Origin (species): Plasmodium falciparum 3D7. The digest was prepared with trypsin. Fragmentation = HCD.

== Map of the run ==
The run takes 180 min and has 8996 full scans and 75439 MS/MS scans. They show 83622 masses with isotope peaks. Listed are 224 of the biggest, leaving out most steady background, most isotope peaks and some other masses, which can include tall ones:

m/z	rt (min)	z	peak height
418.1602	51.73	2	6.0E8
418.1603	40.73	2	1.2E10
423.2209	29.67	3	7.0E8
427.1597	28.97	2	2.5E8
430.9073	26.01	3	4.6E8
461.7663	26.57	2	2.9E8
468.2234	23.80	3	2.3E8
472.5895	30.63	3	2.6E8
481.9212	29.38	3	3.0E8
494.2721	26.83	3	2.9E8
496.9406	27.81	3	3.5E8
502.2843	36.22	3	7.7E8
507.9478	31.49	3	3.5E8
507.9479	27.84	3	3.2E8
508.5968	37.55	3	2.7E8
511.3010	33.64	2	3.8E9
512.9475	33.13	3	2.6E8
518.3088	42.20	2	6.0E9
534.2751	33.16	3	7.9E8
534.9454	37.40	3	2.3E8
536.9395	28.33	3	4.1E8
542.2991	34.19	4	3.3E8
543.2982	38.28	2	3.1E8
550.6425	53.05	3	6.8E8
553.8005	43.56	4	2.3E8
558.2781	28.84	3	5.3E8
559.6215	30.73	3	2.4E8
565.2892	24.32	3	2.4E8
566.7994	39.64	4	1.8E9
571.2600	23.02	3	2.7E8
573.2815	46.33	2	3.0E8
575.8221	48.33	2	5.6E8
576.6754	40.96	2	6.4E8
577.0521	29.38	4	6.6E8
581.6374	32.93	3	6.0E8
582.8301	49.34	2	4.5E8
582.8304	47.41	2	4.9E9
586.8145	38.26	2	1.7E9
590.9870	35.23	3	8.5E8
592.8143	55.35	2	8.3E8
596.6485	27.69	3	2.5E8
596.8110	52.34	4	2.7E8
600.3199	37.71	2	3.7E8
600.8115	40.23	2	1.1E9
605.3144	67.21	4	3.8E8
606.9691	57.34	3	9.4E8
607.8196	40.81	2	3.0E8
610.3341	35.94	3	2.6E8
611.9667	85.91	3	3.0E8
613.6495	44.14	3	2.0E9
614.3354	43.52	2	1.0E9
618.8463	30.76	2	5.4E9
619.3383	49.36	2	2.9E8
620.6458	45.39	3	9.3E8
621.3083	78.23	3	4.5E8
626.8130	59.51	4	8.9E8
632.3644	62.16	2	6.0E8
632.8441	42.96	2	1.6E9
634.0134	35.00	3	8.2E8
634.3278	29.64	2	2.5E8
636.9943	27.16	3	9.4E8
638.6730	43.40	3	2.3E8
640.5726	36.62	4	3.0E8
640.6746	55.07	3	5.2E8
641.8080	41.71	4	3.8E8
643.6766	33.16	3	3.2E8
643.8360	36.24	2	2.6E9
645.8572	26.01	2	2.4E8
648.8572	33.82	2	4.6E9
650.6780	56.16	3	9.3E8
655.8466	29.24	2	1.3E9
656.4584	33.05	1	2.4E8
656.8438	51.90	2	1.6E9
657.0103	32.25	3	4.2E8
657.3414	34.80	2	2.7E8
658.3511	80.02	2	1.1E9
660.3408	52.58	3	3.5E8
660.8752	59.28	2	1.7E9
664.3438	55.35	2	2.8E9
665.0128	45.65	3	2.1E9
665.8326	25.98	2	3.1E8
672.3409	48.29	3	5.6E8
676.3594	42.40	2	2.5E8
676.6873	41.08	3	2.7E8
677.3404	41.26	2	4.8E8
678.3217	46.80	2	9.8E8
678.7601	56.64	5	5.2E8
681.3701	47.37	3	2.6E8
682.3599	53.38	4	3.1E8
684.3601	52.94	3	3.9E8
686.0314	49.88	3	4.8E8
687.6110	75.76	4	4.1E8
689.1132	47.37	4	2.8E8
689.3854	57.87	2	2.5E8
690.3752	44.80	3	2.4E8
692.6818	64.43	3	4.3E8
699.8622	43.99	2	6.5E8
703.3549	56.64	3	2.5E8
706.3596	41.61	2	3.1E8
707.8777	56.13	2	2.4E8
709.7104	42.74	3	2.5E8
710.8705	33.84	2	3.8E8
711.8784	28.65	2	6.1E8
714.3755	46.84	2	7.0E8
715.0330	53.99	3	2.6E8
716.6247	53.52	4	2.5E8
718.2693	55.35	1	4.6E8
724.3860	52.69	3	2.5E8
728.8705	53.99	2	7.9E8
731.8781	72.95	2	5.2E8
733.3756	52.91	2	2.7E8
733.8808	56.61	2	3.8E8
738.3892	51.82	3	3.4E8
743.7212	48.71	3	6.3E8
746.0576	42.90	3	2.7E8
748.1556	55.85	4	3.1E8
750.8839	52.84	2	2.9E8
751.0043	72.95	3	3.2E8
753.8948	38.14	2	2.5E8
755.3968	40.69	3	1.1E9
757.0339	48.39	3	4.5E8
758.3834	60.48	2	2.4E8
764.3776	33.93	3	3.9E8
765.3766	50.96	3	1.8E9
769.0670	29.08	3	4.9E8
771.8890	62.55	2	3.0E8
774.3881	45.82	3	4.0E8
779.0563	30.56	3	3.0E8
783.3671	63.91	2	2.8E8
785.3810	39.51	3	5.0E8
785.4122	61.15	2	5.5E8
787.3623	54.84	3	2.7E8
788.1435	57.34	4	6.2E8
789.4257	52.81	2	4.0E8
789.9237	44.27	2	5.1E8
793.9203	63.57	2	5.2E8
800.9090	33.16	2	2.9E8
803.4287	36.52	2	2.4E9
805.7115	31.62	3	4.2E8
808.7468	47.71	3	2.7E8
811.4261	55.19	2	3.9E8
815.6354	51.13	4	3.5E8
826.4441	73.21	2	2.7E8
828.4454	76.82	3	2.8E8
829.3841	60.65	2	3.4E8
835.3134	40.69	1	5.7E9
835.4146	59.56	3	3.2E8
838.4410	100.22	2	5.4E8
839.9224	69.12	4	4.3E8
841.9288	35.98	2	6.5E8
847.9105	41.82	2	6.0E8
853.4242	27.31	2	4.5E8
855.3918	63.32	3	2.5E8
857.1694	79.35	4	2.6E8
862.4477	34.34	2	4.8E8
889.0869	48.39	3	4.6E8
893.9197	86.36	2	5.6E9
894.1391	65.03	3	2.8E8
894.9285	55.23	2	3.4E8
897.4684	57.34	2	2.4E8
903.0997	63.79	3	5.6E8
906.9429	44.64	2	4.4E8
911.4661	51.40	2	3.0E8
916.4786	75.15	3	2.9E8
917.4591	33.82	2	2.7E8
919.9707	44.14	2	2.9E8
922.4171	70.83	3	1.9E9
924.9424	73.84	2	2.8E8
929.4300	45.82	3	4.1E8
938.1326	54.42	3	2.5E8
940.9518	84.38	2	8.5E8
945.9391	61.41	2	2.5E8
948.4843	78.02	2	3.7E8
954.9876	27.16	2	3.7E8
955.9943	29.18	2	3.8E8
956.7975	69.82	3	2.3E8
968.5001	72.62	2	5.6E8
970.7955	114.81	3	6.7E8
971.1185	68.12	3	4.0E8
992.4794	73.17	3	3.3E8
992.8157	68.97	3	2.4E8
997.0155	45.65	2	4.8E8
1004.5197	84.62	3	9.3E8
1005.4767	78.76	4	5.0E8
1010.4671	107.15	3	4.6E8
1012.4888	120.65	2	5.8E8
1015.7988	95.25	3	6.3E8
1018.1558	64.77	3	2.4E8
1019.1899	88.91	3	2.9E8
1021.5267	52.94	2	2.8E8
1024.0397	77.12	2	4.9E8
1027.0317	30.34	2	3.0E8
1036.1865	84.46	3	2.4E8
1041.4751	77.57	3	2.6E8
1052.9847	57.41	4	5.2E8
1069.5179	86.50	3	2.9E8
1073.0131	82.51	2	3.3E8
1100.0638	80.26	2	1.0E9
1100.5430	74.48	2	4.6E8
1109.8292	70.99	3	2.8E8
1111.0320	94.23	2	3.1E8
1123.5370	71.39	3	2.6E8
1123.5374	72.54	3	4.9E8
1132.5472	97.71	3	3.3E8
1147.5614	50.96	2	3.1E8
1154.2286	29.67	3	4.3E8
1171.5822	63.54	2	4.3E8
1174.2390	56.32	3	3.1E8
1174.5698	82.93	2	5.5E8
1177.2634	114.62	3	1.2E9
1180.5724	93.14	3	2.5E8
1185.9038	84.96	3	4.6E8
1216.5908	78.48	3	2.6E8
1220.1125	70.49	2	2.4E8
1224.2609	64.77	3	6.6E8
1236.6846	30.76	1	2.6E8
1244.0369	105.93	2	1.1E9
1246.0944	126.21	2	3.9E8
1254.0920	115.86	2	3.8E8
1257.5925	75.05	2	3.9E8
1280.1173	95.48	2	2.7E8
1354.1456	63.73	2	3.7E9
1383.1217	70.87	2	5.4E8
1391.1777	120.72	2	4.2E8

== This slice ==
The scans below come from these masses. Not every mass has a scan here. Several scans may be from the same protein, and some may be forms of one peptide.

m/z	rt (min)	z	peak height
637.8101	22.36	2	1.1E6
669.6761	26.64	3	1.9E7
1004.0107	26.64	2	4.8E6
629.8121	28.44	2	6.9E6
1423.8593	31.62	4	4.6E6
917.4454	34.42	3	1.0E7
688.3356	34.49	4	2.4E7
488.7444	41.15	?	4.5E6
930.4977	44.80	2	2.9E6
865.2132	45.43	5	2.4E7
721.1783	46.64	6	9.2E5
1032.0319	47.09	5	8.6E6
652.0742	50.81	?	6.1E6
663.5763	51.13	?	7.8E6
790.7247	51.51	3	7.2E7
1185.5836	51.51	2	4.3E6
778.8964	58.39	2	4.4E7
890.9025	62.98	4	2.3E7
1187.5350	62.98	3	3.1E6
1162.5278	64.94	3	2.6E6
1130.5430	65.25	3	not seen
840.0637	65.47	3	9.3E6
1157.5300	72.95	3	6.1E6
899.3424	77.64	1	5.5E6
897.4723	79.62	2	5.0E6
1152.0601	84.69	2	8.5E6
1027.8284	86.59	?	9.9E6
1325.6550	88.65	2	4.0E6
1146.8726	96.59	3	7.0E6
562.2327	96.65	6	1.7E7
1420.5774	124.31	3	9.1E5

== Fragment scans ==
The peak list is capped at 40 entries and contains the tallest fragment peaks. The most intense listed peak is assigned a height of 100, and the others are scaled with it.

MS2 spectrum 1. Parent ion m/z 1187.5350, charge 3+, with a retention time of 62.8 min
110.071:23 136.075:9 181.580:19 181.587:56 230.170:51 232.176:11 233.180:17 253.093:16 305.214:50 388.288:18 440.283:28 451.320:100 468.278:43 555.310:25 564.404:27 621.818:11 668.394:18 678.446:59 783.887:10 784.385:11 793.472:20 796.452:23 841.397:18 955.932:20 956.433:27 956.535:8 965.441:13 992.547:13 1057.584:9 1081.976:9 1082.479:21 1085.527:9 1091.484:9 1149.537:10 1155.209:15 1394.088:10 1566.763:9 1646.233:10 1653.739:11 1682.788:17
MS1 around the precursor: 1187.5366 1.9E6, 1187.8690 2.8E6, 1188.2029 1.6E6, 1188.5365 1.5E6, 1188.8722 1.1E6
Fragment annotation: imm. H = 110.071 | imm. Y = 136.075 | int DH = 253.093 | whole tag = 305.214 | a1+ = 440.283 | y1+ = 451.320 | b1+ = 468.278 | b2+ = 555.310 | y2+ = 564.404 | b3+ = 668.394 | y3+ = 678.446 | b10-H3PO4++ = 783.887 | b10-H3PO4++ isotope = 784.385 | y4+ = 793.472 | b4+ = 796.452 | b11-H3PO4++ = 841.397 | b13-H3PO4++ = 955.932 | b13-H3PO4++ isotope = 956.433 | y5+ = 956.535 | y6+ = 1057.584 | b15-H3PO4++ = 1081.976 | b15-H3PO4++ isotope = 1082.479 | b6+ = 1085.527 | b10-H3PO4+ = 1566.763
Match: (+304.21)-YSLQC(+57.02)ERQNT(+79.97)DNDHDENTYDNIK(+304.21) 0.99

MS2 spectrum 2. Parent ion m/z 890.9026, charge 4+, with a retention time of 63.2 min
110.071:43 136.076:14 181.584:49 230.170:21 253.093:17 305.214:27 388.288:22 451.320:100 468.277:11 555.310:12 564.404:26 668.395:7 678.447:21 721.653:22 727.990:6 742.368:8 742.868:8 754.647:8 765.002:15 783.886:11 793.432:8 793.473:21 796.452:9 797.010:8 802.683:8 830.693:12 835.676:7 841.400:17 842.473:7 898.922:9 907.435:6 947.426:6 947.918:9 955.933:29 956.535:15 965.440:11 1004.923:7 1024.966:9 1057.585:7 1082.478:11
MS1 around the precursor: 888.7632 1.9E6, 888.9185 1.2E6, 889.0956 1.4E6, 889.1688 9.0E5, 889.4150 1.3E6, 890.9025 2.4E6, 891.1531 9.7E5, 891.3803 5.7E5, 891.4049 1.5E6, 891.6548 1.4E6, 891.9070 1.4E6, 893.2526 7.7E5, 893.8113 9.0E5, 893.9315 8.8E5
The same neutral mass as scan 1, in a different charge state and at about the same time. Recurring here: scan 1's b3+, b4+, y1+, y2+, y3+, y4+, y5+ and y6+.
Fragment annotation: imm. H = 110.071 | imm. Y = 136.076 | int DH = 253.093 | whole tag = 305.214 | y1+ = 451.320 | b1+ = 468.277 | b2+ = 555.310 | y2+ = 564.404 | b3+ = 668.395 | y3+ = 678.447 | b9++ = 742.368 | b9++ isotope = 742.868 | b10-H3PO4++ = 783.886 | y4+ = 793.473 | b4+ = 796.452 | b11-H3PO4++ = 841.400 | b13-H3PO4++ = 955.933 | y5+ = 956.535 | b13++ = 1004.923 | y6+ = 1057.585
Match: (+304.21)-YSLQC(+57.02)ERQNT(+79.97)DNDHDENTYDNIK(+304.21) 0.99

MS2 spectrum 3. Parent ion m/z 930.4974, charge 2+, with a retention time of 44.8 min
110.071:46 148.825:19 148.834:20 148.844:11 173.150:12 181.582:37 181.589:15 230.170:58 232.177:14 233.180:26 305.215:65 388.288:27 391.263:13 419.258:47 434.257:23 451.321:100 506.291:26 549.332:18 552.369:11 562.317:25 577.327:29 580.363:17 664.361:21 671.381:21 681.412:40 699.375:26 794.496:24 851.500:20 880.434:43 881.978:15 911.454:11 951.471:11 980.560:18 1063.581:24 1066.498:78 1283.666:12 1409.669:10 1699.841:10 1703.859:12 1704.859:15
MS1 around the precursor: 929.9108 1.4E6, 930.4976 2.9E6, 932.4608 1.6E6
Fragment annotation: whole tag = 305.215 | a1+ = 391.263 | b1+ = 419.258 | y1+ = 451.321 | b2+ = 506.291 | a3+ = 549.332 | b3+ = 577.327 | y2+ = 580.363 | b4+ = 664.361 | y3+ = 681.412 | y4+ = 794.496 | b6+ = 880.434 | b7+ = 951.471 | y6+ = 980.560 | b8+ = 1066.498 | y9+ = 1283.666 | b11+ = 1409.669
Match: (+304.21)-NSASTDADITEK(+304.21) 0.99

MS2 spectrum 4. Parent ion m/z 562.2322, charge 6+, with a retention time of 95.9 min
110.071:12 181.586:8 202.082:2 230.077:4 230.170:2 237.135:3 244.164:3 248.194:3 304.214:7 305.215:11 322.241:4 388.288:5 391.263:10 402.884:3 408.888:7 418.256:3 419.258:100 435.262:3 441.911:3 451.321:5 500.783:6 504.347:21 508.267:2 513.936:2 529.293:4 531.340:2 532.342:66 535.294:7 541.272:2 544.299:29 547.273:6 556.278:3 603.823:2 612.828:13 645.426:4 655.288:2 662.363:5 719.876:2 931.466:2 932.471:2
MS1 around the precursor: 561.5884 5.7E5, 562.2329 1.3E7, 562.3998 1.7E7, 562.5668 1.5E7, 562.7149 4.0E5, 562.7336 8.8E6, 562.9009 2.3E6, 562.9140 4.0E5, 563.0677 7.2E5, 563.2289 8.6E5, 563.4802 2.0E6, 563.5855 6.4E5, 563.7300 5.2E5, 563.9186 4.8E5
Fragment annotation: no ion series assigned
Match: none found

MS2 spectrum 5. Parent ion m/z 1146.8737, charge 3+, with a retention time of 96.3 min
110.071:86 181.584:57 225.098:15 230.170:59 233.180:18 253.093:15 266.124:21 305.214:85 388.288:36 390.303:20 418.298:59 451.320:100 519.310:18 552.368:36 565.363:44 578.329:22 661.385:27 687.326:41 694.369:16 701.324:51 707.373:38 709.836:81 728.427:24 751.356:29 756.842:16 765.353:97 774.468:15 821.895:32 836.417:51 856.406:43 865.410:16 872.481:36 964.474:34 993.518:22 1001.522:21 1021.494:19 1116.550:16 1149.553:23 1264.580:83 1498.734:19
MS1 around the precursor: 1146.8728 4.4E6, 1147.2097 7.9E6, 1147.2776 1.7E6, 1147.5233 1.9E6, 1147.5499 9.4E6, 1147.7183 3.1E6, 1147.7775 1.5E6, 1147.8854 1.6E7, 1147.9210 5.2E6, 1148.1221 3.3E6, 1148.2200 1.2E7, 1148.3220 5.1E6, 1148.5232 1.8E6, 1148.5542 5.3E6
Fragment annotation: imm. H = 110.071 | int DH-CO = 225.098 | int DH = 253.093 | int HQ = 266.124 | whole tag = 305.214 | a1+ = 390.303 | b1+ = 418.298 | y1+ = 451.320 | y2+ = 565.363 | b2+ = 578.329 | b9++ = 701.324 | b3+ = 707.373 | y3+ = 728.427 | b10-NH3++ = 756.842 | b10++ = 765.353 | b11++ = 821.895 | b4+ = 836.417 | b12-H2O++ = 856.406 | b12++ = 865.410 | y5+ = 872.481 | b5+ = 964.474 | y6+ = 1001.522 | b6+ = 1021.494 | y7+ = 1116.550 | b7+ = 1149.553 | b8+ = 1264.580 | y11-H3PO4+ = 1498.734
Match: (+304.21)-LC(+57.02)EEQGQDHQISIAS(+79.97)LEDEGSYNK(+304.21) 0.85 or (+304.21)-LC(+57.02)EEQGQDHQIS(+79.97)IASLEDEGSYNK(+304.21) 0.10
The fragments leave the site open.

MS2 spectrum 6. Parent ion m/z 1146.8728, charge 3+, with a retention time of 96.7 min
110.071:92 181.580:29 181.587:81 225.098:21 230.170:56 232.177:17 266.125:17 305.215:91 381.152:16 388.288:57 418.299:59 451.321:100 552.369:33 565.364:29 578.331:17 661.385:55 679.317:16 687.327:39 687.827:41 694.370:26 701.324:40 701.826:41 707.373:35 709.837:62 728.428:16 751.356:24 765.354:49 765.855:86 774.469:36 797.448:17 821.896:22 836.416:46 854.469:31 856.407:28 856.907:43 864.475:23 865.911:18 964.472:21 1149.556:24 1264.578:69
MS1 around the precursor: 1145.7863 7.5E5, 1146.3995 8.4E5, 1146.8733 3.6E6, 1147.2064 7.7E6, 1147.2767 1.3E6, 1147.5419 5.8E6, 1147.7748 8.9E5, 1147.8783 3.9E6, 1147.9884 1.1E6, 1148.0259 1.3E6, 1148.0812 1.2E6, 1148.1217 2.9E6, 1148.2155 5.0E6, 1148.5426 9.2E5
The same precursor as scan 5 and at about the same time. A modification may sit on another residue here, which would move the fragments between the two sites. Shared peaks include scan 5's b7+, b8+, b9++, b10++, b11++, y1+, y2+ and y3+.
Fragment annotation: imm. H = 110.071 | int HQ = 266.125 | whole tag = 305.215 | int QDH = 381.152 | b1+ = 418.299 | y1+ = 451.321 | y2+ = 565.364 | b2+ = 578.331 | b9++ = 701.324 | b9++ isotope = 701.826 | b3+ = 707.373 | y3+ = 728.428 | b10++ = 765.354 | b10++ isotope = 765.855 | y4-H3PO4+ = 797.448 | b11++ = 821.896 | b4+ = 836.416 | y5-H3PO4+ = 854.469 | b12-H2O++ = 856.407 | b12-H2O++ isotope = 856.907 | b5+ = 964.472 | b7+ = 1149.556 | b8+ = 1264.578
Match: (+304.21)-LC(+57.02)EEQGQDHQISIASLEDEGS(+79.97)YNK(+304.21) 0.95

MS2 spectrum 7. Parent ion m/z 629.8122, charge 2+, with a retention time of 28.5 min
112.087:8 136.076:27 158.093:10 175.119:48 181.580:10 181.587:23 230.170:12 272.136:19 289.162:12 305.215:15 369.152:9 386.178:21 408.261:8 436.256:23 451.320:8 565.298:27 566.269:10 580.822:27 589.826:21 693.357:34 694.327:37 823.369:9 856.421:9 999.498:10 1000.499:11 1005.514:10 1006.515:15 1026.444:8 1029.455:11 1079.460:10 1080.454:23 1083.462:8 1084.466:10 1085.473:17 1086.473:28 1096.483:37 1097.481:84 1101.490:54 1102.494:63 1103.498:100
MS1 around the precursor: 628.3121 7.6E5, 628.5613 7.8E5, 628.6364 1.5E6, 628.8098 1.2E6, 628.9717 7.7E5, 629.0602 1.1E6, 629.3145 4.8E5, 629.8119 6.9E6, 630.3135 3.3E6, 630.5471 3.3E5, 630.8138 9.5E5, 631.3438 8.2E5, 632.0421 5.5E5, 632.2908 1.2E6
Fragment annotation: imm. R-NH3 = 112.087 | imm. Y = 136.076 | y1-NH3+ = 158.093 | y1+ = 175.119 | y2-NH3+ = 272.136 | y2+ = 289.162 | whole tag = 305.215 | y3-NH3+ = 386.178 | a1+ = 408.261 | b1+ = 436.256 | b2+ = 565.298 | y4+ = 566.269 | b3+ = 693.357 | y5+ = 694.327 | y6+ = 823.369 | b4+ = 856.421
Match: (+304.21)-MEQYNNR 0.99

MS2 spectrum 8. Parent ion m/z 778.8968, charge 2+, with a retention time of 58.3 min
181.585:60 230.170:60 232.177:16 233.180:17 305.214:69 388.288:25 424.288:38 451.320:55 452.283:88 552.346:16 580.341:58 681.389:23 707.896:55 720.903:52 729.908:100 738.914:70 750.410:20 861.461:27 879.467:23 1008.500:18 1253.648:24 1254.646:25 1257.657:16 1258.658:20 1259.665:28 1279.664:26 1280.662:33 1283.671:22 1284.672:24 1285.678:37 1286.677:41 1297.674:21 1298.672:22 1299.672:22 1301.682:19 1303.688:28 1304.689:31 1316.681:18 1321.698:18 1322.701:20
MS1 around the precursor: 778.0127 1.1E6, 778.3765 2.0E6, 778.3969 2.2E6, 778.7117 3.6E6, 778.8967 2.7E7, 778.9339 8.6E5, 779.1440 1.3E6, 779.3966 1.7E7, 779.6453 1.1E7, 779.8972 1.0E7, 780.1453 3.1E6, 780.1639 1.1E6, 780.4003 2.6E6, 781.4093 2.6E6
Fragment annotation: whole tag = 305.214 | a1+ = 424.288 | y1+ = 451.320 | b1+ = 452.283 | a2+ = 552.346 | b2+ = 580.341 | b3+ = 681.389 | precursor-H3PO4++ = 729.908 | b4-H3PO4+ = 750.410 | b5-H3PO4+ = 879.467 | b6-H3PO4+ = 1008.500
Match: (+304.21)-FQTS(+79.97)EEK(+304.21) 0.98

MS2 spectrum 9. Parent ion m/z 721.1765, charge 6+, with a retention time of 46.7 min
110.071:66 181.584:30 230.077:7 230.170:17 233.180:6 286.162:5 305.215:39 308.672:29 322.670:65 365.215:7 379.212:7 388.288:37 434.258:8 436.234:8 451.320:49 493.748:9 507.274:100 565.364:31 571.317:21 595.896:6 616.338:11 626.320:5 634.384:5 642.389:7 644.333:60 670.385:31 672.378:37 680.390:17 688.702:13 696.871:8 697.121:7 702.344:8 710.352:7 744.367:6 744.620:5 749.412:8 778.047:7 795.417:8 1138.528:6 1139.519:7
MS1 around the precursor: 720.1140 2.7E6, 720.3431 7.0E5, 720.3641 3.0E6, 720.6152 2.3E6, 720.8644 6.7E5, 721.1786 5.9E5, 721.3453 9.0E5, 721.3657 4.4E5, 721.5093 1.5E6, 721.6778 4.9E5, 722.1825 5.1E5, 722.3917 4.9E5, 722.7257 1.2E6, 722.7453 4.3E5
Fragment annotation: imm. H = 110.071 | int ND = 230.077 | whole tag = 305.215 | b3++ = 322.670 | b4++ = 379.212 | b5++ = 436.234 | y1+ = 451.320 | b6++ = 493.748 | b2+ = 507.274 | y2+ = 565.364 | a3+ = 616.338 | b3+ = 644.333 | y3+ = 680.390 | y4+ = 795.417 | y7+ = 1138.528
Match: (+304.21)-SDHINDNDDNK(+304.21)NDNK(+304.21)S(+79.97)DHINDNDDNK(+304.21) 0.90

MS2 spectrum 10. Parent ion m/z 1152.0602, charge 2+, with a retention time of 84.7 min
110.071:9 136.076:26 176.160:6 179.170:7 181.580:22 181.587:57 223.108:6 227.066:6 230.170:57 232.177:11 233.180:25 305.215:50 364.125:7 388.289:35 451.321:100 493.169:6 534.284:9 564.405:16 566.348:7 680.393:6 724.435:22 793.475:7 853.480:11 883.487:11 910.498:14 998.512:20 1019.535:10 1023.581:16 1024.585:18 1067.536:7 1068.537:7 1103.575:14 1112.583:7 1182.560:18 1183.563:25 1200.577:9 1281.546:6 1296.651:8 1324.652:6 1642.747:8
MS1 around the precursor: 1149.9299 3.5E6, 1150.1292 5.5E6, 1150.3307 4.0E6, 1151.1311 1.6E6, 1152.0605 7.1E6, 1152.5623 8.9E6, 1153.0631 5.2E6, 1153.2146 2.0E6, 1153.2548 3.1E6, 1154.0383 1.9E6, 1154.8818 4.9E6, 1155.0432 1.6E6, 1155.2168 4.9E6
Fragment annotation: imm. Y = 136.076 | whole tag = 305.215 | y1+ = 451.321 | y2+ = 564.405 | y3+ = 724.435 | y4+ = 853.480 | b5+ = 883.487 | y5+ = 910.498 | b6+ = 998.512 | y6+ = 1023.581 | y6+ isotope = 1024.585 | b7-H3PO4+ = 1067.536 | b7-H3PO4+ isotope = 1068.537 | b8-H3PO4+ = 1182.560 | b8-H3PO4+ isotope = 1183.563
Match: (+42.01)-ASYSK(+304.21)DS(+79.97)DLGEC(+57.02)IK(+304.21) 0.99

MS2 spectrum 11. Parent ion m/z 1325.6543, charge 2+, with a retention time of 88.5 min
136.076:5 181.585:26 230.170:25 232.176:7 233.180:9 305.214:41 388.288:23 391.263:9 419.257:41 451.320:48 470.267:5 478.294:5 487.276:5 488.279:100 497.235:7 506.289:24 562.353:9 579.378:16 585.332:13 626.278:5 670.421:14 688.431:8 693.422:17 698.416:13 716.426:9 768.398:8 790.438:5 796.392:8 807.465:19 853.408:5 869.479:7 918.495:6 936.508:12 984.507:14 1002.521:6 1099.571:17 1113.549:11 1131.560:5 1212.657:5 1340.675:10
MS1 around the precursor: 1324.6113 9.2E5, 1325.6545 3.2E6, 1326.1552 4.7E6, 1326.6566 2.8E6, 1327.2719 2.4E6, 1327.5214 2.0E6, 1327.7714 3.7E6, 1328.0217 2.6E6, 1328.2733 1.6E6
Fragment annotation: imm. Y = 136.076 | whole tag = 305.214 | a1+ = 391.263 | b1+ = 419.257 | y1+ = 451.320 | b2-H3PO4+ = 488.279 | int PIGND = 497.235 | y2-NH3+ = 562.353 | y2+ = 579.378 | b3-H3PO4+ = 585.332 | int PIGNDE = 626.278 | y3+ = 693.422 | b4-H3PO4+ = 698.416 | a4+ = 768.398 | y4-NH3+ = 790.438 | b4+ = 796.392 | y4+ = 807.465 | b5+ = 853.408 | b6-H3PO4+ = 869.479 | y5-H2O+ = 918.495 | y5+ = 936.508 | y14++ = 984.507 | y6+ = 1099.571 | b8-H3PO4+ = 1113.549 | y7+ = 1212.657 | b10-H3PO4+ = 1340.675
Match: (+304.21)-NS(+79.97)PIGNDEINIYENNQK(+304.21) 0.99

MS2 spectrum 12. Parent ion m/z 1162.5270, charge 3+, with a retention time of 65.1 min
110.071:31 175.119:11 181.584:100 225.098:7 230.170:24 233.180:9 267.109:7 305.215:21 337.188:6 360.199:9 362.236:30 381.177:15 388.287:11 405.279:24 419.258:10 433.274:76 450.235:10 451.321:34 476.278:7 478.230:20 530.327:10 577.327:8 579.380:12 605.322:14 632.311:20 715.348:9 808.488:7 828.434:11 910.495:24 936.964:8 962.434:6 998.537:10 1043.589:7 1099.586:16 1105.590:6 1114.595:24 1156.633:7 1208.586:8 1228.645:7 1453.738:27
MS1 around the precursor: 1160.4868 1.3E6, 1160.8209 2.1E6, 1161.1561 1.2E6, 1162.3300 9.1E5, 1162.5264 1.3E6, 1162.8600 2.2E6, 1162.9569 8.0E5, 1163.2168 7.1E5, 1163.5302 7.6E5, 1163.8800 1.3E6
Fragment annotation: imm. H = 110.071 | whole tag = 305.215 | b1+ = 419.258 | y1+ = 451.321 | b2+ = 476.278 | a3+ = 577.327 | y2+ = 579.380 | b3+ = 605.322 | y4+ = 808.488 | y7+ = 1156.633
Match: (+304.21)-NGEM(+15.99)T(+79.97)EGSESDVGELQEHNFSTQQK(+304.21) 0.35 or (+304.21)-NGEM(+15.99)TEGS(+79.97)ESDVGELQEHNFSTQQK(+304.21) 0.30 or (+304.21)-NGEM(+15.99)TEGSES(+79.97)DVGELQEHNFSTQQK(+304.21) 0.20
The fragments leave the site open.

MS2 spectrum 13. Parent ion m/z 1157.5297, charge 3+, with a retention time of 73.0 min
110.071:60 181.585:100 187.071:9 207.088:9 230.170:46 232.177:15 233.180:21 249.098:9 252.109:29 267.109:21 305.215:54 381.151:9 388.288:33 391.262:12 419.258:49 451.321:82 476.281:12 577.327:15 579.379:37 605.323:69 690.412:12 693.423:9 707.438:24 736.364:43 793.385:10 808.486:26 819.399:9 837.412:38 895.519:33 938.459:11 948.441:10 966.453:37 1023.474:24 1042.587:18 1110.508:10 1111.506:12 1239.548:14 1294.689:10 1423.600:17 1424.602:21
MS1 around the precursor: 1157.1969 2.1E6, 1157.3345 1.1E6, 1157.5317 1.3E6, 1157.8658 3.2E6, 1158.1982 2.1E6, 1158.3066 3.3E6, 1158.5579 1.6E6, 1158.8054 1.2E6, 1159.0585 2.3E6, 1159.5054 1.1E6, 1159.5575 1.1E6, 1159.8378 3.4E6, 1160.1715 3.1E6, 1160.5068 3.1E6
Fragment annotation: imm. H = 110.071 | int GE = 187.071 | int EH-H2O = 249.098 | int HN = 252.109 | int EH = 267.109 | whole tag = 305.215 | int EHN = 381.151 | a1+ = 391.262 | b1+ = 419.258 | y1+ = 451.321 | b2+ = 476.281 | a3+ = 577.327 | y2+ = 579.379 | b3+ = 605.323 | y3-NH3+ = 690.412 | y3+ = 707.438 | b4+ = 736.364 | y4+ = 808.486 | b5-H2O+ = 819.399 | b5+ = 837.412 | y5+ = 895.519 | a6+ = 938.459 | b6-H2O+ = 948.441 | b6+ = 966.453 | b7+ = 1023.474 | y6+ = 1042.587 | b8+ = 1110.508 | b8+ isotope = 1111.506 | b9+ = 1239.548 | b11-H3PO4+ = 1423.600 | b11-H3PO4+ isotope = 1424.602
Match: (+304.21)-NGEMTEGSES(+79.97)DVGELQEHNFSTQQK(+304.21) selected as M+1 0.85 or (+304.21)-NGEMTEGSES(+79.97)DVGELQEHN(+0.98)FSTQQK(+304.21) 0.10
A deamidated peptide is hard to tell from a heavier isotope of the unmodified one.

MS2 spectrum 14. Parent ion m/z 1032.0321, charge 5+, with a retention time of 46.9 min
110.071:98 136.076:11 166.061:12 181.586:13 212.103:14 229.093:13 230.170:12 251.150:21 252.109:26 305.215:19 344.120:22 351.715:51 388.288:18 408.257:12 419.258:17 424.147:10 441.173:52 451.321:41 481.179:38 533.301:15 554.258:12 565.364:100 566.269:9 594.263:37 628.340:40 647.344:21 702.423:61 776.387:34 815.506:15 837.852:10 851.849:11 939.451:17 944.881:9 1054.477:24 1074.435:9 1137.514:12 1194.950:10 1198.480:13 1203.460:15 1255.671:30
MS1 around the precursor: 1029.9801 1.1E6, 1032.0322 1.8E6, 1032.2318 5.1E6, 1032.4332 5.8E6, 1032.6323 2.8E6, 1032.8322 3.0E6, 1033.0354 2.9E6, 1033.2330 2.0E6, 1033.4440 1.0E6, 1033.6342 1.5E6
Fragment annotation: imm. H = 110.071 | imm. Y = 136.076 | int PN = 212.103 | int NN = 229.093 | int IH = 251.150 | int HN = 252.109 | whole tag = 305.215 | int NND = 344.120 | y3++ = 351.715 | y4++ = 408.257 | b1+ = 419.258 | int PNND = 441.173 | y1+ = 451.321 | int HNND = 481.179 | b2+ = 533.301 | int PNNDI = 554.258 | y2+ = 565.364 | y8++ = 628.340 | b3+ = 647.344 | y3+ = 702.423 | b4+ = 776.387 | y4+ = 815.506 | b5+ = 939.451 | b6+ = 1054.477 | b7-H3PO4+ = 1137.514 | y8+ = 1255.671
Match: (+304.21)-NNNEYDT(+79.97)ES(+79.97)DDHADQNC(+57.02)DIHNNDIHNNDIPNNDIHNK(+304.21) 0.90

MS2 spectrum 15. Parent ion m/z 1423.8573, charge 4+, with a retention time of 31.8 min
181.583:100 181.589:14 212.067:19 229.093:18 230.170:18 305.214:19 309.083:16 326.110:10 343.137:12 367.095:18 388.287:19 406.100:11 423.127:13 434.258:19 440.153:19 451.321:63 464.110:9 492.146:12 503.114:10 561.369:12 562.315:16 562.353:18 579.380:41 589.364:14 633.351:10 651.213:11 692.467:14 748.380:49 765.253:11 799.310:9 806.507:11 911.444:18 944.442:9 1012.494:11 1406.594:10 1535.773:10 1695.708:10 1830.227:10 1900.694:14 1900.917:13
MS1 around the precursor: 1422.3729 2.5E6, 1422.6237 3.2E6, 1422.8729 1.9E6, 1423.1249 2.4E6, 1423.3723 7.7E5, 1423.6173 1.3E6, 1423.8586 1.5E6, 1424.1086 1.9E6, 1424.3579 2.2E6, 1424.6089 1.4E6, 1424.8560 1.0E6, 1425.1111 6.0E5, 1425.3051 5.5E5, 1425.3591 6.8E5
Fragment annotation: no ion series assigned
Match: no peptide assigned

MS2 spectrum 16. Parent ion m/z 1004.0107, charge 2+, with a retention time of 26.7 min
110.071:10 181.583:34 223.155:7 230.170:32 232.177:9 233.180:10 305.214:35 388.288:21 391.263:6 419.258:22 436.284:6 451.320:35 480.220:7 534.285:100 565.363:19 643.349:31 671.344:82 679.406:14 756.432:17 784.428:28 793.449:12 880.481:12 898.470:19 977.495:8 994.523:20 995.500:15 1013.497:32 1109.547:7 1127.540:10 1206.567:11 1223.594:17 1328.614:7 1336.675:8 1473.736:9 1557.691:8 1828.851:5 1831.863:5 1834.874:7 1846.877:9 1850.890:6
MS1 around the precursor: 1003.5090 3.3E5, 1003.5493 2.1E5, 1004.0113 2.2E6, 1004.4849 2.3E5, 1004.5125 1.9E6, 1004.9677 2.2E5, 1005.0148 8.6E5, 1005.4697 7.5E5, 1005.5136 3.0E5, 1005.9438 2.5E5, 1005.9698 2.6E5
Fragment annotation: imm. H = 110.071 | whole tag = 305.214 | a1+ = 391.263 | b1+ = 419.258 | y1+ = 451.320 | int DHIN = 480.220 | b2+ = 534.285 | y2+ = 565.363 | a3+ = 643.349 | b3+ = 671.344 | y3+ = 679.406 | a4+ = 756.432 | b4+ = 784.428 | y4+ = 793.449 | y5+ = 880.481 | b5+ = 898.470 | y6-NH3+ = 977.495 | y6+ = 994.523 | precursor-NH3++ = 995.500 | b6+ = 1013.497 | y7+ = 1109.547 | b7+ = 1127.540 | y8-NH3+ = 1206.567 | y8+ = 1223.594 | b9+ = 1328.614 | y9+ = 1336.675 | y10+ = 1473.736
Match: (+304.21)-NDHINDNSNNNK(+304.21) 0.99

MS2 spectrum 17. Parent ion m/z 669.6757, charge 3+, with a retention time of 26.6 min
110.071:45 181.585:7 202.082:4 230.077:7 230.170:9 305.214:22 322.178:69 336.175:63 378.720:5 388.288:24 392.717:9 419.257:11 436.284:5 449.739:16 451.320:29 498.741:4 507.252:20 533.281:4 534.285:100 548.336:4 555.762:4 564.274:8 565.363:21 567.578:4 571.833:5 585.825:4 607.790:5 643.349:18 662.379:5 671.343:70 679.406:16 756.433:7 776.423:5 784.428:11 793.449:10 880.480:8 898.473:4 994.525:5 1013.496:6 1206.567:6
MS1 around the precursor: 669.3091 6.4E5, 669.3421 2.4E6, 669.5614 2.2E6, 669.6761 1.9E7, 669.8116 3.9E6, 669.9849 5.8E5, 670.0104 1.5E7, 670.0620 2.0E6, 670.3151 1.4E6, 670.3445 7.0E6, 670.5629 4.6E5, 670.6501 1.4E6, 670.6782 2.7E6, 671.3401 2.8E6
Same neutral mass as scan 16, at another charge and at about the same time. Shared peaks include scan 16's b5+, b6+, y1+, y2+, y3+, y4+, y5+ and y6+.
Fragment annotation: imm. H = 110.071 | int NS = 202.082 | int ND = 230.077 | whole tag = 305.214 | b3++ = 336.175 | b4++ = 392.717 | b1+ = 419.257 | b5++ = 449.739 | y1+ = 451.320 | b6-NH3++ = 498.741 | b6++ = 507.252 | b2+ = 534.285 | y2-NH3+ = 548.336 | b7-NH3++ = 555.762 | b7++ = 564.274 | y2+ = 565.363 | b8++ = 607.790 | a3+ = 643.349 | y3-NH3+ = 662.379 | b3+ = 671.343 | y3+ = 679.406 | a4+ = 756.433 | y4-NH3+ = 776.423 | b4+ = 784.428 | y4+ = 793.449 | y5+ = 880.480 | b5+ = 898.473 | y6+ = 994.525 | b6+ = 1013.496 | y8-NH3+ = 1206.567
Match: (+304.21)-NDHINDNSNNNK(+304.21) 0.99

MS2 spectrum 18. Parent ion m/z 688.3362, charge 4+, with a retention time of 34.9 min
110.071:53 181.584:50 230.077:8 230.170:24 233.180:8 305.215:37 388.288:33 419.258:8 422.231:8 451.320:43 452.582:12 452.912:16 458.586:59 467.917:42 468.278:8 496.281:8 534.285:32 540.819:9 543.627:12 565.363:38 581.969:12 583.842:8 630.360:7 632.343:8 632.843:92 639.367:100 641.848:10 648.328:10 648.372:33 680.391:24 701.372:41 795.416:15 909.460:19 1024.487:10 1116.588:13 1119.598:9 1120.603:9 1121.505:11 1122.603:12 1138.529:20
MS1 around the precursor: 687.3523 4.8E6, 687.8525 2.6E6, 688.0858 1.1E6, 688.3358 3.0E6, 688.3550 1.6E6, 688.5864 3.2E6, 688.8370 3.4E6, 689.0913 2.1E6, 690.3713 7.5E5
Compared with scan 9, this peptide measures about 1571.70 Da lighter. Shared peaks include scan 9's y1+, y2+, y3+, y4+ and y7+.
Fragment annotation: imm. H = 110.071 | int DN = 230.077 | whole tag = 305.215 | b1+ = 419.258 | y1+ = 451.320 | b2+ = 534.285 | b4++ = 540.819 | y2+ = 565.363 | b6-H3PO4++ = 632.843 | b3+ = 648.328 | y3+ = 680.391 | b7-H3PO4++ = 701.372 | y4+ = 795.416 | y5+ = 909.460 | y6+ = 1024.487 | y7-NH3+ = 1121.505 | y7+ = 1138.529
Match: (+304.21)-NDNK(+304.21)S(+79.97)DHINDNDDNK(+304.21) 0.99

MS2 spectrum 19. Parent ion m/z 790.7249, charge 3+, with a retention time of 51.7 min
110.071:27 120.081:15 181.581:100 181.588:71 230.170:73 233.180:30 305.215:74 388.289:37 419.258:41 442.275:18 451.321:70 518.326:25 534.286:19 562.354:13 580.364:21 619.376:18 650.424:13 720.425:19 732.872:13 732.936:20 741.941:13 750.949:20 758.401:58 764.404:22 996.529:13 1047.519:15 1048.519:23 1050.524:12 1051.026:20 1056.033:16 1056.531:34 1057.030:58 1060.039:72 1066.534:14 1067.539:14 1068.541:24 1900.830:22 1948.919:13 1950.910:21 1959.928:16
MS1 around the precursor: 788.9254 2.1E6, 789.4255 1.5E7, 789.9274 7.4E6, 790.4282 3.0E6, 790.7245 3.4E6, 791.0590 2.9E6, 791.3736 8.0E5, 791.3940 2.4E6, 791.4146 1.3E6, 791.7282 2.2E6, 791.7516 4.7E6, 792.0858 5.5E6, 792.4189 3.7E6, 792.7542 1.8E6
Fragment annotation: imm. F = 120.081 | whole tag = 305.215 | b1+ = 419.258 | y1+ = 451.321 | b2+ = 518.326 | y2-H2O+ = 562.354 | y2+ = 580.364 | b3+ = 619.376 | b4+ = 720.425 | b10-H3PO4++ = 732.872 | b6+ = 996.529
Match: (+304.21)-NVTTFERNES(+79.97)NNEK(+304.21) 0.99

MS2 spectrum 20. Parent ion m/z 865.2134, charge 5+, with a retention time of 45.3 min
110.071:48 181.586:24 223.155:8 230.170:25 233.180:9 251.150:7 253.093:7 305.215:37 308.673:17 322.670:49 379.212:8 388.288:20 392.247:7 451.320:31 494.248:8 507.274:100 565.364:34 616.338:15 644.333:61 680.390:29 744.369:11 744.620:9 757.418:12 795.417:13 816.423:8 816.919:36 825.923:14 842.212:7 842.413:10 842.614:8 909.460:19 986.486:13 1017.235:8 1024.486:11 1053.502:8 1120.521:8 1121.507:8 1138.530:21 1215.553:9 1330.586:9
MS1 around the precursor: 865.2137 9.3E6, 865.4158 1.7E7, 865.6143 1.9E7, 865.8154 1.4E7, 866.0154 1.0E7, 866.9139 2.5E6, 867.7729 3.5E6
Same neutral mass as scan 9, in a different charge state. The peaks in common include scan 9's b3+, b3++, b4++, y1+, y2+, y3+, y4+ and y7+.
Fragment annotation: imm. H = 110.071 | int HI-CO = 223.155 | int HI = 251.150 | int DH = 253.093 | whole tag = 305.215 | b3++ = 322.670 | b4++ = 379.212 | b1+ = 392.247 | y1+ = 451.320 | b2+ = 507.274 | y2+ = 565.364 | a3+ = 616.338 | b3+ = 644.333 | y3+ = 680.390 | b4+ = 757.418 | y4+ = 795.417 | y5+ = 909.460 | b6+ = 986.486 | y6+ = 1024.486 | b13++ = 1053.502 | y7-H2O+ = 1120.521 | y7-NH3+ = 1121.507 | y7+ = 1138.530 | b8+ = 1215.553 | b9+ = 1330.586
Match: (+304.21)-SDHINDNDDNK(+304.21)NDNK(+304.21)S(+79.97)DHINDNDDNK(+304.21) 0.99

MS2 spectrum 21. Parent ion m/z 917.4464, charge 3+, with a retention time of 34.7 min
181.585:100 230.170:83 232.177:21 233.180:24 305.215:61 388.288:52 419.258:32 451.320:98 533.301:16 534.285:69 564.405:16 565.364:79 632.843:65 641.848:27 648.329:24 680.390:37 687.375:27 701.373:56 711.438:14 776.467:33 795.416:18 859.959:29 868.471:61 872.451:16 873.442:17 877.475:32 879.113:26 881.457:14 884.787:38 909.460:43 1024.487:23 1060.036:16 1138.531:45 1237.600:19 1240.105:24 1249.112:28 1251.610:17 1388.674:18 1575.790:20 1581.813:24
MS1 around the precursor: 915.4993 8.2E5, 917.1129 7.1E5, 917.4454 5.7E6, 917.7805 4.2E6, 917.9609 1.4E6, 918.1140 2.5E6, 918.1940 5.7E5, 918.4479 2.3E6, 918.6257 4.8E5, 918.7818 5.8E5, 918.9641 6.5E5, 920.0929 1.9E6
Same neutral mass as scan 18, in a different charge state and at about the same time. The peaks in common include that scan's b3+, y1+, y2+, y3+, y4+, y5+, y6+ and y7+.
Fragment annotation: whole tag = 305.215 | b1+ = 419.258 | y1+ = 451.320 | b2+ = 534.285 | y2+ = 565.364 | b6-H3PO4++ = 632.843 | b3+ = 648.329 | y3+ = 680.390 | b7-H3PO4++ = 701.373 | y4+ = 795.416 | b10-H3PO4++ = 872.451 | precursor-H3PO4+++ = 884.787 | y5+ = 909.460 | y6+ = 1024.487 | y13-H3PO4++ = 1060.036 | y7+ = 1138.531 | y8+ = 1251.610 | y9+ = 1388.674
Match: (+304.21)-NDNK(+304.21)S(+79.97)DHINDNDDNK(+304.21) 0.99

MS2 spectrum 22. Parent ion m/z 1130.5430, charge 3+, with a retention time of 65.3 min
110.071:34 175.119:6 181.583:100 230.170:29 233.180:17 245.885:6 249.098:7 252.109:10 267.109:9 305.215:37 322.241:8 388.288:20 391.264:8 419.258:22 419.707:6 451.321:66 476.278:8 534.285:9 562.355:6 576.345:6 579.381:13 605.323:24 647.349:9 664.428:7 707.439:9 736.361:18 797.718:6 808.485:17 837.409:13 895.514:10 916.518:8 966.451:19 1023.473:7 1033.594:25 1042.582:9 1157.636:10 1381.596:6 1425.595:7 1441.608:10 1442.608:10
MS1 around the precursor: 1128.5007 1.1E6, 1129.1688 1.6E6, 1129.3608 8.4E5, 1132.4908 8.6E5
Fragment annotation: imm. H = 110.071 | int EH-H2O = 249.098 | int HN = 252.109 | int EH = 267.109 | whole tag = 305.215 | a1+ = 391.264 | b1+ = 419.258 | y1+ = 451.321 | b2+ = 476.278 | y2-NH3+ = 562.355 | y2+ = 579.381 | b3+ = 605.323 | y8++ = 647.349 | y3+ = 707.439 | b4+ = 736.361 | y4+ = 808.485 | b5+ = 837.409 | y5+ = 895.514 | b6+ = 966.451 | b7+ = 1023.473 | y6+ = 1042.582 | b11+ = 1441.608 | b11+ isotope = 1442.608
Match: (+304.21)-NGEMTEGSESDVGELQEHNFSTQQK(+304.21) 0.99

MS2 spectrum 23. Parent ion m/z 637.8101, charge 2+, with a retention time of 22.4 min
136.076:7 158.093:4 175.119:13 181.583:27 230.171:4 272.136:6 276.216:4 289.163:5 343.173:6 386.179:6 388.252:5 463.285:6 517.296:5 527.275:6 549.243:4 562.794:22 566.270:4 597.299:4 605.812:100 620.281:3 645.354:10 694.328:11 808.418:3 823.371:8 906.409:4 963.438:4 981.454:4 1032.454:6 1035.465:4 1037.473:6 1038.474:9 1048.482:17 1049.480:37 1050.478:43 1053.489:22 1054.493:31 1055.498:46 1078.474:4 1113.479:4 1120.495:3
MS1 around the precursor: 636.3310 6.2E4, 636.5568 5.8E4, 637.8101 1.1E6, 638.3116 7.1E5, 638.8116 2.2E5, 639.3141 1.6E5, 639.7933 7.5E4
Compared with scan 7, the neutral mass is about 16.00 Da heavier. Shared peaks include that scan's y1+, y2+, y4+, y5+ and y6+.
Fragment annotation: imm. Y = 136.076 | y1-NH3+ = 158.093 | y1+ = 175.119 | y2-NH3+ = 272.136 | y2+ = 289.163 | y3-NH3+ = 386.179 | b2-CH4SO+ = 517.296 | y4-NH3+ = 549.243 | y4+ = 566.270 | precursor-CH4SO++ = 605.812 | b3-CH4SO+ = 645.354 | y5+ = 694.328 | b4-CH4SO+ = 808.418 | y6+ = 823.371
Match: (+304.21)-M(+15.99)EQYNNR 0.90

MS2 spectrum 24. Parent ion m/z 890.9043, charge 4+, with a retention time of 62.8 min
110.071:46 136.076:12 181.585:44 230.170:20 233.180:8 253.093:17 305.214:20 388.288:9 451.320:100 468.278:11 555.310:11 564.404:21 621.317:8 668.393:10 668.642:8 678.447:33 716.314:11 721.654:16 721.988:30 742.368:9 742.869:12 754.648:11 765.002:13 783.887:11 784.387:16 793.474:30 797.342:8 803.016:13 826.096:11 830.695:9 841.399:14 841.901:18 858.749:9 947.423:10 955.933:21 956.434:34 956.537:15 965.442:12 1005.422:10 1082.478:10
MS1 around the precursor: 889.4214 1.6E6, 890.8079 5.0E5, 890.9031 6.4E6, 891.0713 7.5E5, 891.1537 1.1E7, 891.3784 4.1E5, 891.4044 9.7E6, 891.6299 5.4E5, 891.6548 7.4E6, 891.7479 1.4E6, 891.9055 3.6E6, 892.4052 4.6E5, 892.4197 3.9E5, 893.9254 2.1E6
Same neutral mass as scan 1, in a different charge state and at about the same time. Shared peaks include scan 1's b1+, b2+, b3+, y1+, y2+, y3+, y4+ and y5+.
Fragment annotation: imm. H = 110.071 | imm. Y = 136.076 | int DH = 253.093 | whole tag = 305.214 | y1+ = 451.320 | b1+ = 468.278 | b2+ = 555.310 | y2+ = 564.404 | b7++ = 621.317 | b3+ = 668.393 | y3+ = 678.447 | b9++ = 742.368 | b9++ isotope = 742.869 | b10-H3PO4++ = 783.887 | b10-H3PO4++ isotope = 784.387 | y4+ = 793.474 | b11-H3PO4++ = 841.399 | b11-H3PO4++ isotope = 841.901 | b13-H3PO4++ = 955.933 | b13-H3PO4++ isotope = 956.434 | y5+ = 956.537
Match: (+304.21)-YSLQC(+57.02)ERQNT(+79.97)DNDHDENTYDNIK(+304.21) 0.99

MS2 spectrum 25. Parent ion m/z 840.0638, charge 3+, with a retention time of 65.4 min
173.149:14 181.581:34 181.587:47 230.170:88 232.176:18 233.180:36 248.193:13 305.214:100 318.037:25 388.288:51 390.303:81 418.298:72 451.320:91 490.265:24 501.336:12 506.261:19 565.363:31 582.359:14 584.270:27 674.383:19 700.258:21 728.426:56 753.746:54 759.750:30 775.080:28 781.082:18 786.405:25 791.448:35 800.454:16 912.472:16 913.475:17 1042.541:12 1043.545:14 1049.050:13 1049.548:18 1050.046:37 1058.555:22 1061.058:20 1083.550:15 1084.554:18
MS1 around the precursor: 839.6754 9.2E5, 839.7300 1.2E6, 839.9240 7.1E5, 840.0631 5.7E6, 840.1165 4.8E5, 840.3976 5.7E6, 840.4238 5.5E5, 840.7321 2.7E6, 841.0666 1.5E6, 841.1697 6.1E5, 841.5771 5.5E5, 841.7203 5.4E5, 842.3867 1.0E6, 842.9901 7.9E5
Fragment annotation: whole tag = 305.214 | a1+ = 390.303 | b1+ = 418.298 | y1+ = 451.320 | b2-CH4SO+ = 501.336 | y2+ = 565.363 | y3+ = 728.426 | y5-H3PO4+ = 912.472 | y5-H3PO4+ isotope = 913.475
Match: (+304.21)-IM(+15.99)NK(+304.21)DS(+79.97)DS(+79.97)DYNK(+304.21) 0.90

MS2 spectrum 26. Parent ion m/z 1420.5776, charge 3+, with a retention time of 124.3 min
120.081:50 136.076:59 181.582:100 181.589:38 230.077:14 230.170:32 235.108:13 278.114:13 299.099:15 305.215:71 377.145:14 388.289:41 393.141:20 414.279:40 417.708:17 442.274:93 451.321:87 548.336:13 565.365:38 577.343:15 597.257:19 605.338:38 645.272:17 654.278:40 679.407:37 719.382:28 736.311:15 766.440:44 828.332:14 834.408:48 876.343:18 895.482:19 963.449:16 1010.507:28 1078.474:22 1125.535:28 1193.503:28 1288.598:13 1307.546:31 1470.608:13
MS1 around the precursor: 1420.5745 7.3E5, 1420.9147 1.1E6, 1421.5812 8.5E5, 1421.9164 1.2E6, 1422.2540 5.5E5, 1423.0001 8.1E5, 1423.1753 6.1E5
Fragment annotation: imm. F = 120.081 | imm. Y = 136.076 | int ND = 230.077 | int FS = 235.108 | int YN = 278.114 | whole tag = 305.215 | int NDF = 377.145 | int YND = 393.141 | a1+ = 414.279 | b4++ = 417.708 | b1+ = 442.274 | y1+ = 451.321 | y2-NH3+ = 548.336 | y2+ = 565.365 | a2+ = 577.343 | b7++ = 597.257 | b2+ = 605.338 | b8-H2O++ = 645.272 | b8++ = 654.278 | y3+ = 679.407 | b3+ = 719.382 | y4+ = 766.440 | b4+ = 834.408 | y5+ = 895.482 | b5+ = 963.449 | y6+ = 1010.507 | b6+ = 1078.474 | y7+ = 1125.535 | b7+ = 1193.503 | y8+ = 1288.598 | b8+ = 1307.546 | b9+ = 1470.608
Match: (+304.21)-HYNDEDDNYDS(+79.97)NFYNDFFSNAYDDESNNK(+304.21) 0.55 or (+304.21)-HYNDEDDNYDSNFYNDFFS(+79.97)NAYDDESNNK(+304.21) 0.40
The fragments leave the site open.

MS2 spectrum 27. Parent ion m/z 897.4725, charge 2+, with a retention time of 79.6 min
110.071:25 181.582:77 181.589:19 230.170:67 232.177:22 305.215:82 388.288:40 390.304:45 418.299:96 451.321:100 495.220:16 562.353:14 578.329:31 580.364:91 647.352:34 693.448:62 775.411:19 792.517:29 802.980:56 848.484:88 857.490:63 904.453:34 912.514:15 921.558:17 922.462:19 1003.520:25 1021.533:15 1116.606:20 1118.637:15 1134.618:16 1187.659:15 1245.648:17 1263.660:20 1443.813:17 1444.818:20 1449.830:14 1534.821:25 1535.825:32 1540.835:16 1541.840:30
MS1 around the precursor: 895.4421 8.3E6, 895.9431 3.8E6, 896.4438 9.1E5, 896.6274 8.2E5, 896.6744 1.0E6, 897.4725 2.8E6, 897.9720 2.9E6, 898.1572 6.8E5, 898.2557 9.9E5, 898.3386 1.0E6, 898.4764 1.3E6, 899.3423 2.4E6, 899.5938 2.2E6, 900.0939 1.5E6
Fragment annotation: whole tag = 305.215 | a1+ = 390.304 | b1+ = 418.299 | y1+ = 451.321 | y2-H2O+ = 562.353 | b2+ = 578.329 | y2+ = 580.364 | b3-H3PO4+ = 647.352 | y3+ = 693.448 | b4-H3PO4+ = 775.411 | y4+ = 792.517 | precursor-H3PO4++ = 848.484 | b5-H3PO4+ = 904.453 | y5+ = 921.558 | b6-H3PO4+ = 1003.520 | b7-H3PO4+ = 1116.606 | y7-H3PO4+ = 1118.637 | b8-H3PO4+ = 1245.648
Match: (+304.21)-LC(+57.02)S(+79.97)QEVIEK(+304.21) 0.99

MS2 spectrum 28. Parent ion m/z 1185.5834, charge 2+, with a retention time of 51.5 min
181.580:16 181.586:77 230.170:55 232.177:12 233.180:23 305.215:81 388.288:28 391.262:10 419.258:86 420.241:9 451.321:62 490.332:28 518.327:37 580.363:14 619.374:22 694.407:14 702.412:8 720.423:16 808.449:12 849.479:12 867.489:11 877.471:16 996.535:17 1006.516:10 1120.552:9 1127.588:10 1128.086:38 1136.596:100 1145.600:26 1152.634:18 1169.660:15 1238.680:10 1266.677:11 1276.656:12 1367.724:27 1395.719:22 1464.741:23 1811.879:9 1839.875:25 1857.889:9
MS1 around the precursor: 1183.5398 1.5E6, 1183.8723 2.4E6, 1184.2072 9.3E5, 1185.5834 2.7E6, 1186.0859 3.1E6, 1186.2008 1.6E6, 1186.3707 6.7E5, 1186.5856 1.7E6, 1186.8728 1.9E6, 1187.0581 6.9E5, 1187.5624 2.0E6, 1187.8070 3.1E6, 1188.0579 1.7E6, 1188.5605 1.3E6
Same neutral mass as scan 19, in a different charge state and at about the same time. Recurring here: scan 19's b1+, b2+, b3+, b4+, b6+, y1+ and y2+.
Fragment annotation: whole tag = 305.215 | a1+ = 391.262 | b1+ = 419.258 | y1+ = 451.321 | a2+ = 490.332 | b2+ = 518.327 | y2+ = 580.363 | b3+ = 619.374 | y3+ = 694.407 | b4-H2O+ = 702.412 | b4+ = 720.423 | y4+ = 808.449 | b5-H2O+ = 849.479 | b5+ = 867.489 | y5-H3PO4+ = 877.471 | b6+ = 996.535 | y6-H3PO4+ = 1006.516 | y7-H3PO4+ = 1120.552 | precursor-H3PO4++ = 1136.596 | b7+ = 1152.634 | a8+ = 1238.680 | b8+ = 1266.677 | y8-H3PO4+ = 1276.656 | a9+ = 1367.724 | b9+ = 1395.719 | b10-H3PO4+ = 1464.741
Match: (+304.21)-NVTTFERNES(+79.97)NNEK(+304.21) 0.99

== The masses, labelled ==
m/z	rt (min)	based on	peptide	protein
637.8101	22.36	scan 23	(+304.21)-M(+15.99)EQYNNR	Erythrocyte binding antigen-181 (Q8I2B4)
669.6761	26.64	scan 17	(+304.21)-NDHINDNSNNNK(+304.21)	Uncharacterized protein (O97279)
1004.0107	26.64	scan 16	(+304.21)-NDHINDNSNNNK(+304.21)	Uncharacterized protein (O97279)
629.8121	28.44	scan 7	(+304.21)-MEQYNNR	Erythrocyte binding antigen-181 (Q8I2B4)
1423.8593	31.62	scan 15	unknown	-
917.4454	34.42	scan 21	(+304.21)-NDNK(+304.21)S(+79.97)DHINDNDDNK(+304.21)	Uncharacterized protein (O97279)
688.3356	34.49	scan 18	(+304.21)-NDNK(+304.21)S(+79.97)DHINDNDDNK(+304.21)	Uncharacterized protein (O97279)
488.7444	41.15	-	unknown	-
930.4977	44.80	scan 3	(+304.21)-NSASTDADITEK(+304.21)	60S ribosomal protein L3 (Q8IJC6)
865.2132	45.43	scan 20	(+304.21)-SDHINDNDDNK(+304.21)NDNK(+304.21)S(+79.97)DHINDNDDNK(+304.21)	Uncharacterized protein (O97279)
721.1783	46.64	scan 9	(+304.21)-SDHINDNDDNK(+304.21)NDNK(+304.21)S(+79.97)DHINDNDDNK(+304.21)	Uncharacterized protein (O97279)
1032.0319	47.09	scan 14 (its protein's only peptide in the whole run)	(+304.21)-NNNEYDT(+79.97)ES(+79.97)DDHADQNC(+57.02)DIHNNDIHNNDIPNNDIHNK(+304.21)	Cation transporting ATPase, putative (Q8IBH9) (rests on one peptide)
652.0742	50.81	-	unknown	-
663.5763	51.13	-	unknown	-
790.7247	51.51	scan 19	(+304.21)-NVTTFERNES(+79.97)NNEK(+304.21)	SPRY domain, putative (Q8IB96)
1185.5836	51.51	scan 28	(+304.21)-NVTTFERNES(+79.97)NNEK(+304.21)	SPRY domain, putative (Q8IB96)
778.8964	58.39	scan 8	(+304.21)-FQTS(+79.97)EEK(+304.21)	60S ribosomal protein L3 (Q8IJC6)
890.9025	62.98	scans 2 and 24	(+304.21)-YSLQC(+57.02)ERQNT(+79.97)DNDHDENTYDNIK(+304.21)	Uncharacterized protein (C6KSP1)
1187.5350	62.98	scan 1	(+304.21)-YSLQC(+57.02)ERQNT(+79.97)DNDHDENTYDNIK(+304.21)	Uncharacterized protein (C6KSP1)
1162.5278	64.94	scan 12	(+304.21)-NGEM(+15.99)T(+79.97)EGSESDVGELQEHNFSTQQK(+304.21) (site uncertain)	Erythrocyte binding antigen-181 (Q8I2B4)
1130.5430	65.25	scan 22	(+304.21)-NGEMTEGSESDVGELQEHNFSTQQK(+304.21)	Erythrocyte binding antigen-181 (Q8I2B4)
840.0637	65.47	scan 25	(+304.21)-IM(+15.99)NK(+304.21)DS(+79.97)DS(+79.97)DYNK(+304.21)	Uncharacterized protein (C6KSP1)
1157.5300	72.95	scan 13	(+304.21)-NGEMTEGSES(+79.97)DVGELQEHNFSTQQK(+304.21) selected as M+1	Erythrocyte binding antigen-181 (Q8I2B4)
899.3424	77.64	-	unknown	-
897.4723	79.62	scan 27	(+304.21)-LC(+57.02)S(+79.97)QEVIEK(+304.21)	DNA 3'-5' helicase (Q8I3W6)
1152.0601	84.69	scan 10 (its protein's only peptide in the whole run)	(+42.01)-ASYSK(+304.21)DS(+79.97)DLGEC(+57.02)IK(+304.21)	Alpha/beta hydrolase fold domain containing protein, putative (Q8IIG3) (rests on one peptide)
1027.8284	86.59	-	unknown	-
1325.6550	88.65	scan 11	(+304.21)-NS(+79.97)PIGNDEINIYENNQK(+304.21)	DNA 3'-5' helicase (Q8I3W6)
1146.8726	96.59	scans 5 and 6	(+304.21)-LC(+57.02)EEQGQDHQISIASLEDEGS(+79.97)YNK(+304.21)	SPRY domain, putative (Q8IB96)
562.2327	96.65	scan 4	unknown	-
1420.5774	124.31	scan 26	(+304.21)-HYNDEDDNYDS(+79.97)NFYNDFFSNAYDDESNNK(+304.21) (site uncertain)	Uncharacterized protein (C6KSP1)

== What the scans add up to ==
- Scans 1, 2, 24, 25 and 26: 3 peptides of Uncharacterized protein (PF3D7_0604300, C6KSP1). These scans cover residues 333-344, 384-412 and 563-585 of its 773 residues.
- Scans 3 and 8: 2 peptides of 60S ribosomal protein L3 (PF3D7_1027800, Q8IJC6). These scans cover residues 289-300 and 367-373 of its 386 residues.
- Scans 5, 6, 19 and 28: 2 peptides of SPRY domain, putative (PF3D7_0826300, Q8IB96). These scans cover residues 106-143 of its 445 residues.
- Scans 7, 12, 13, 22 and 23: 2 peptides of Erythrocyte binding antigen-181 (PF3D7_0102500, Q8I2B4). These scans cover residues 1308-1332 and 1392-1398 of its 1567 residues.
- Scans 9, 16, 17, 18, 20 and 21: 3 peptides of Uncharacterized protein (PF3D7_0319900, O97279). These scans cover residues 142-171 and 176-187 of its 314 residues.
- Scans 11 and 27: 2 peptides of DNA 3'-5' helicase (PF3D7_0514100, Q8I3W6). These scans cover residues 857-873 and 1138-1146 of its 1441 residues.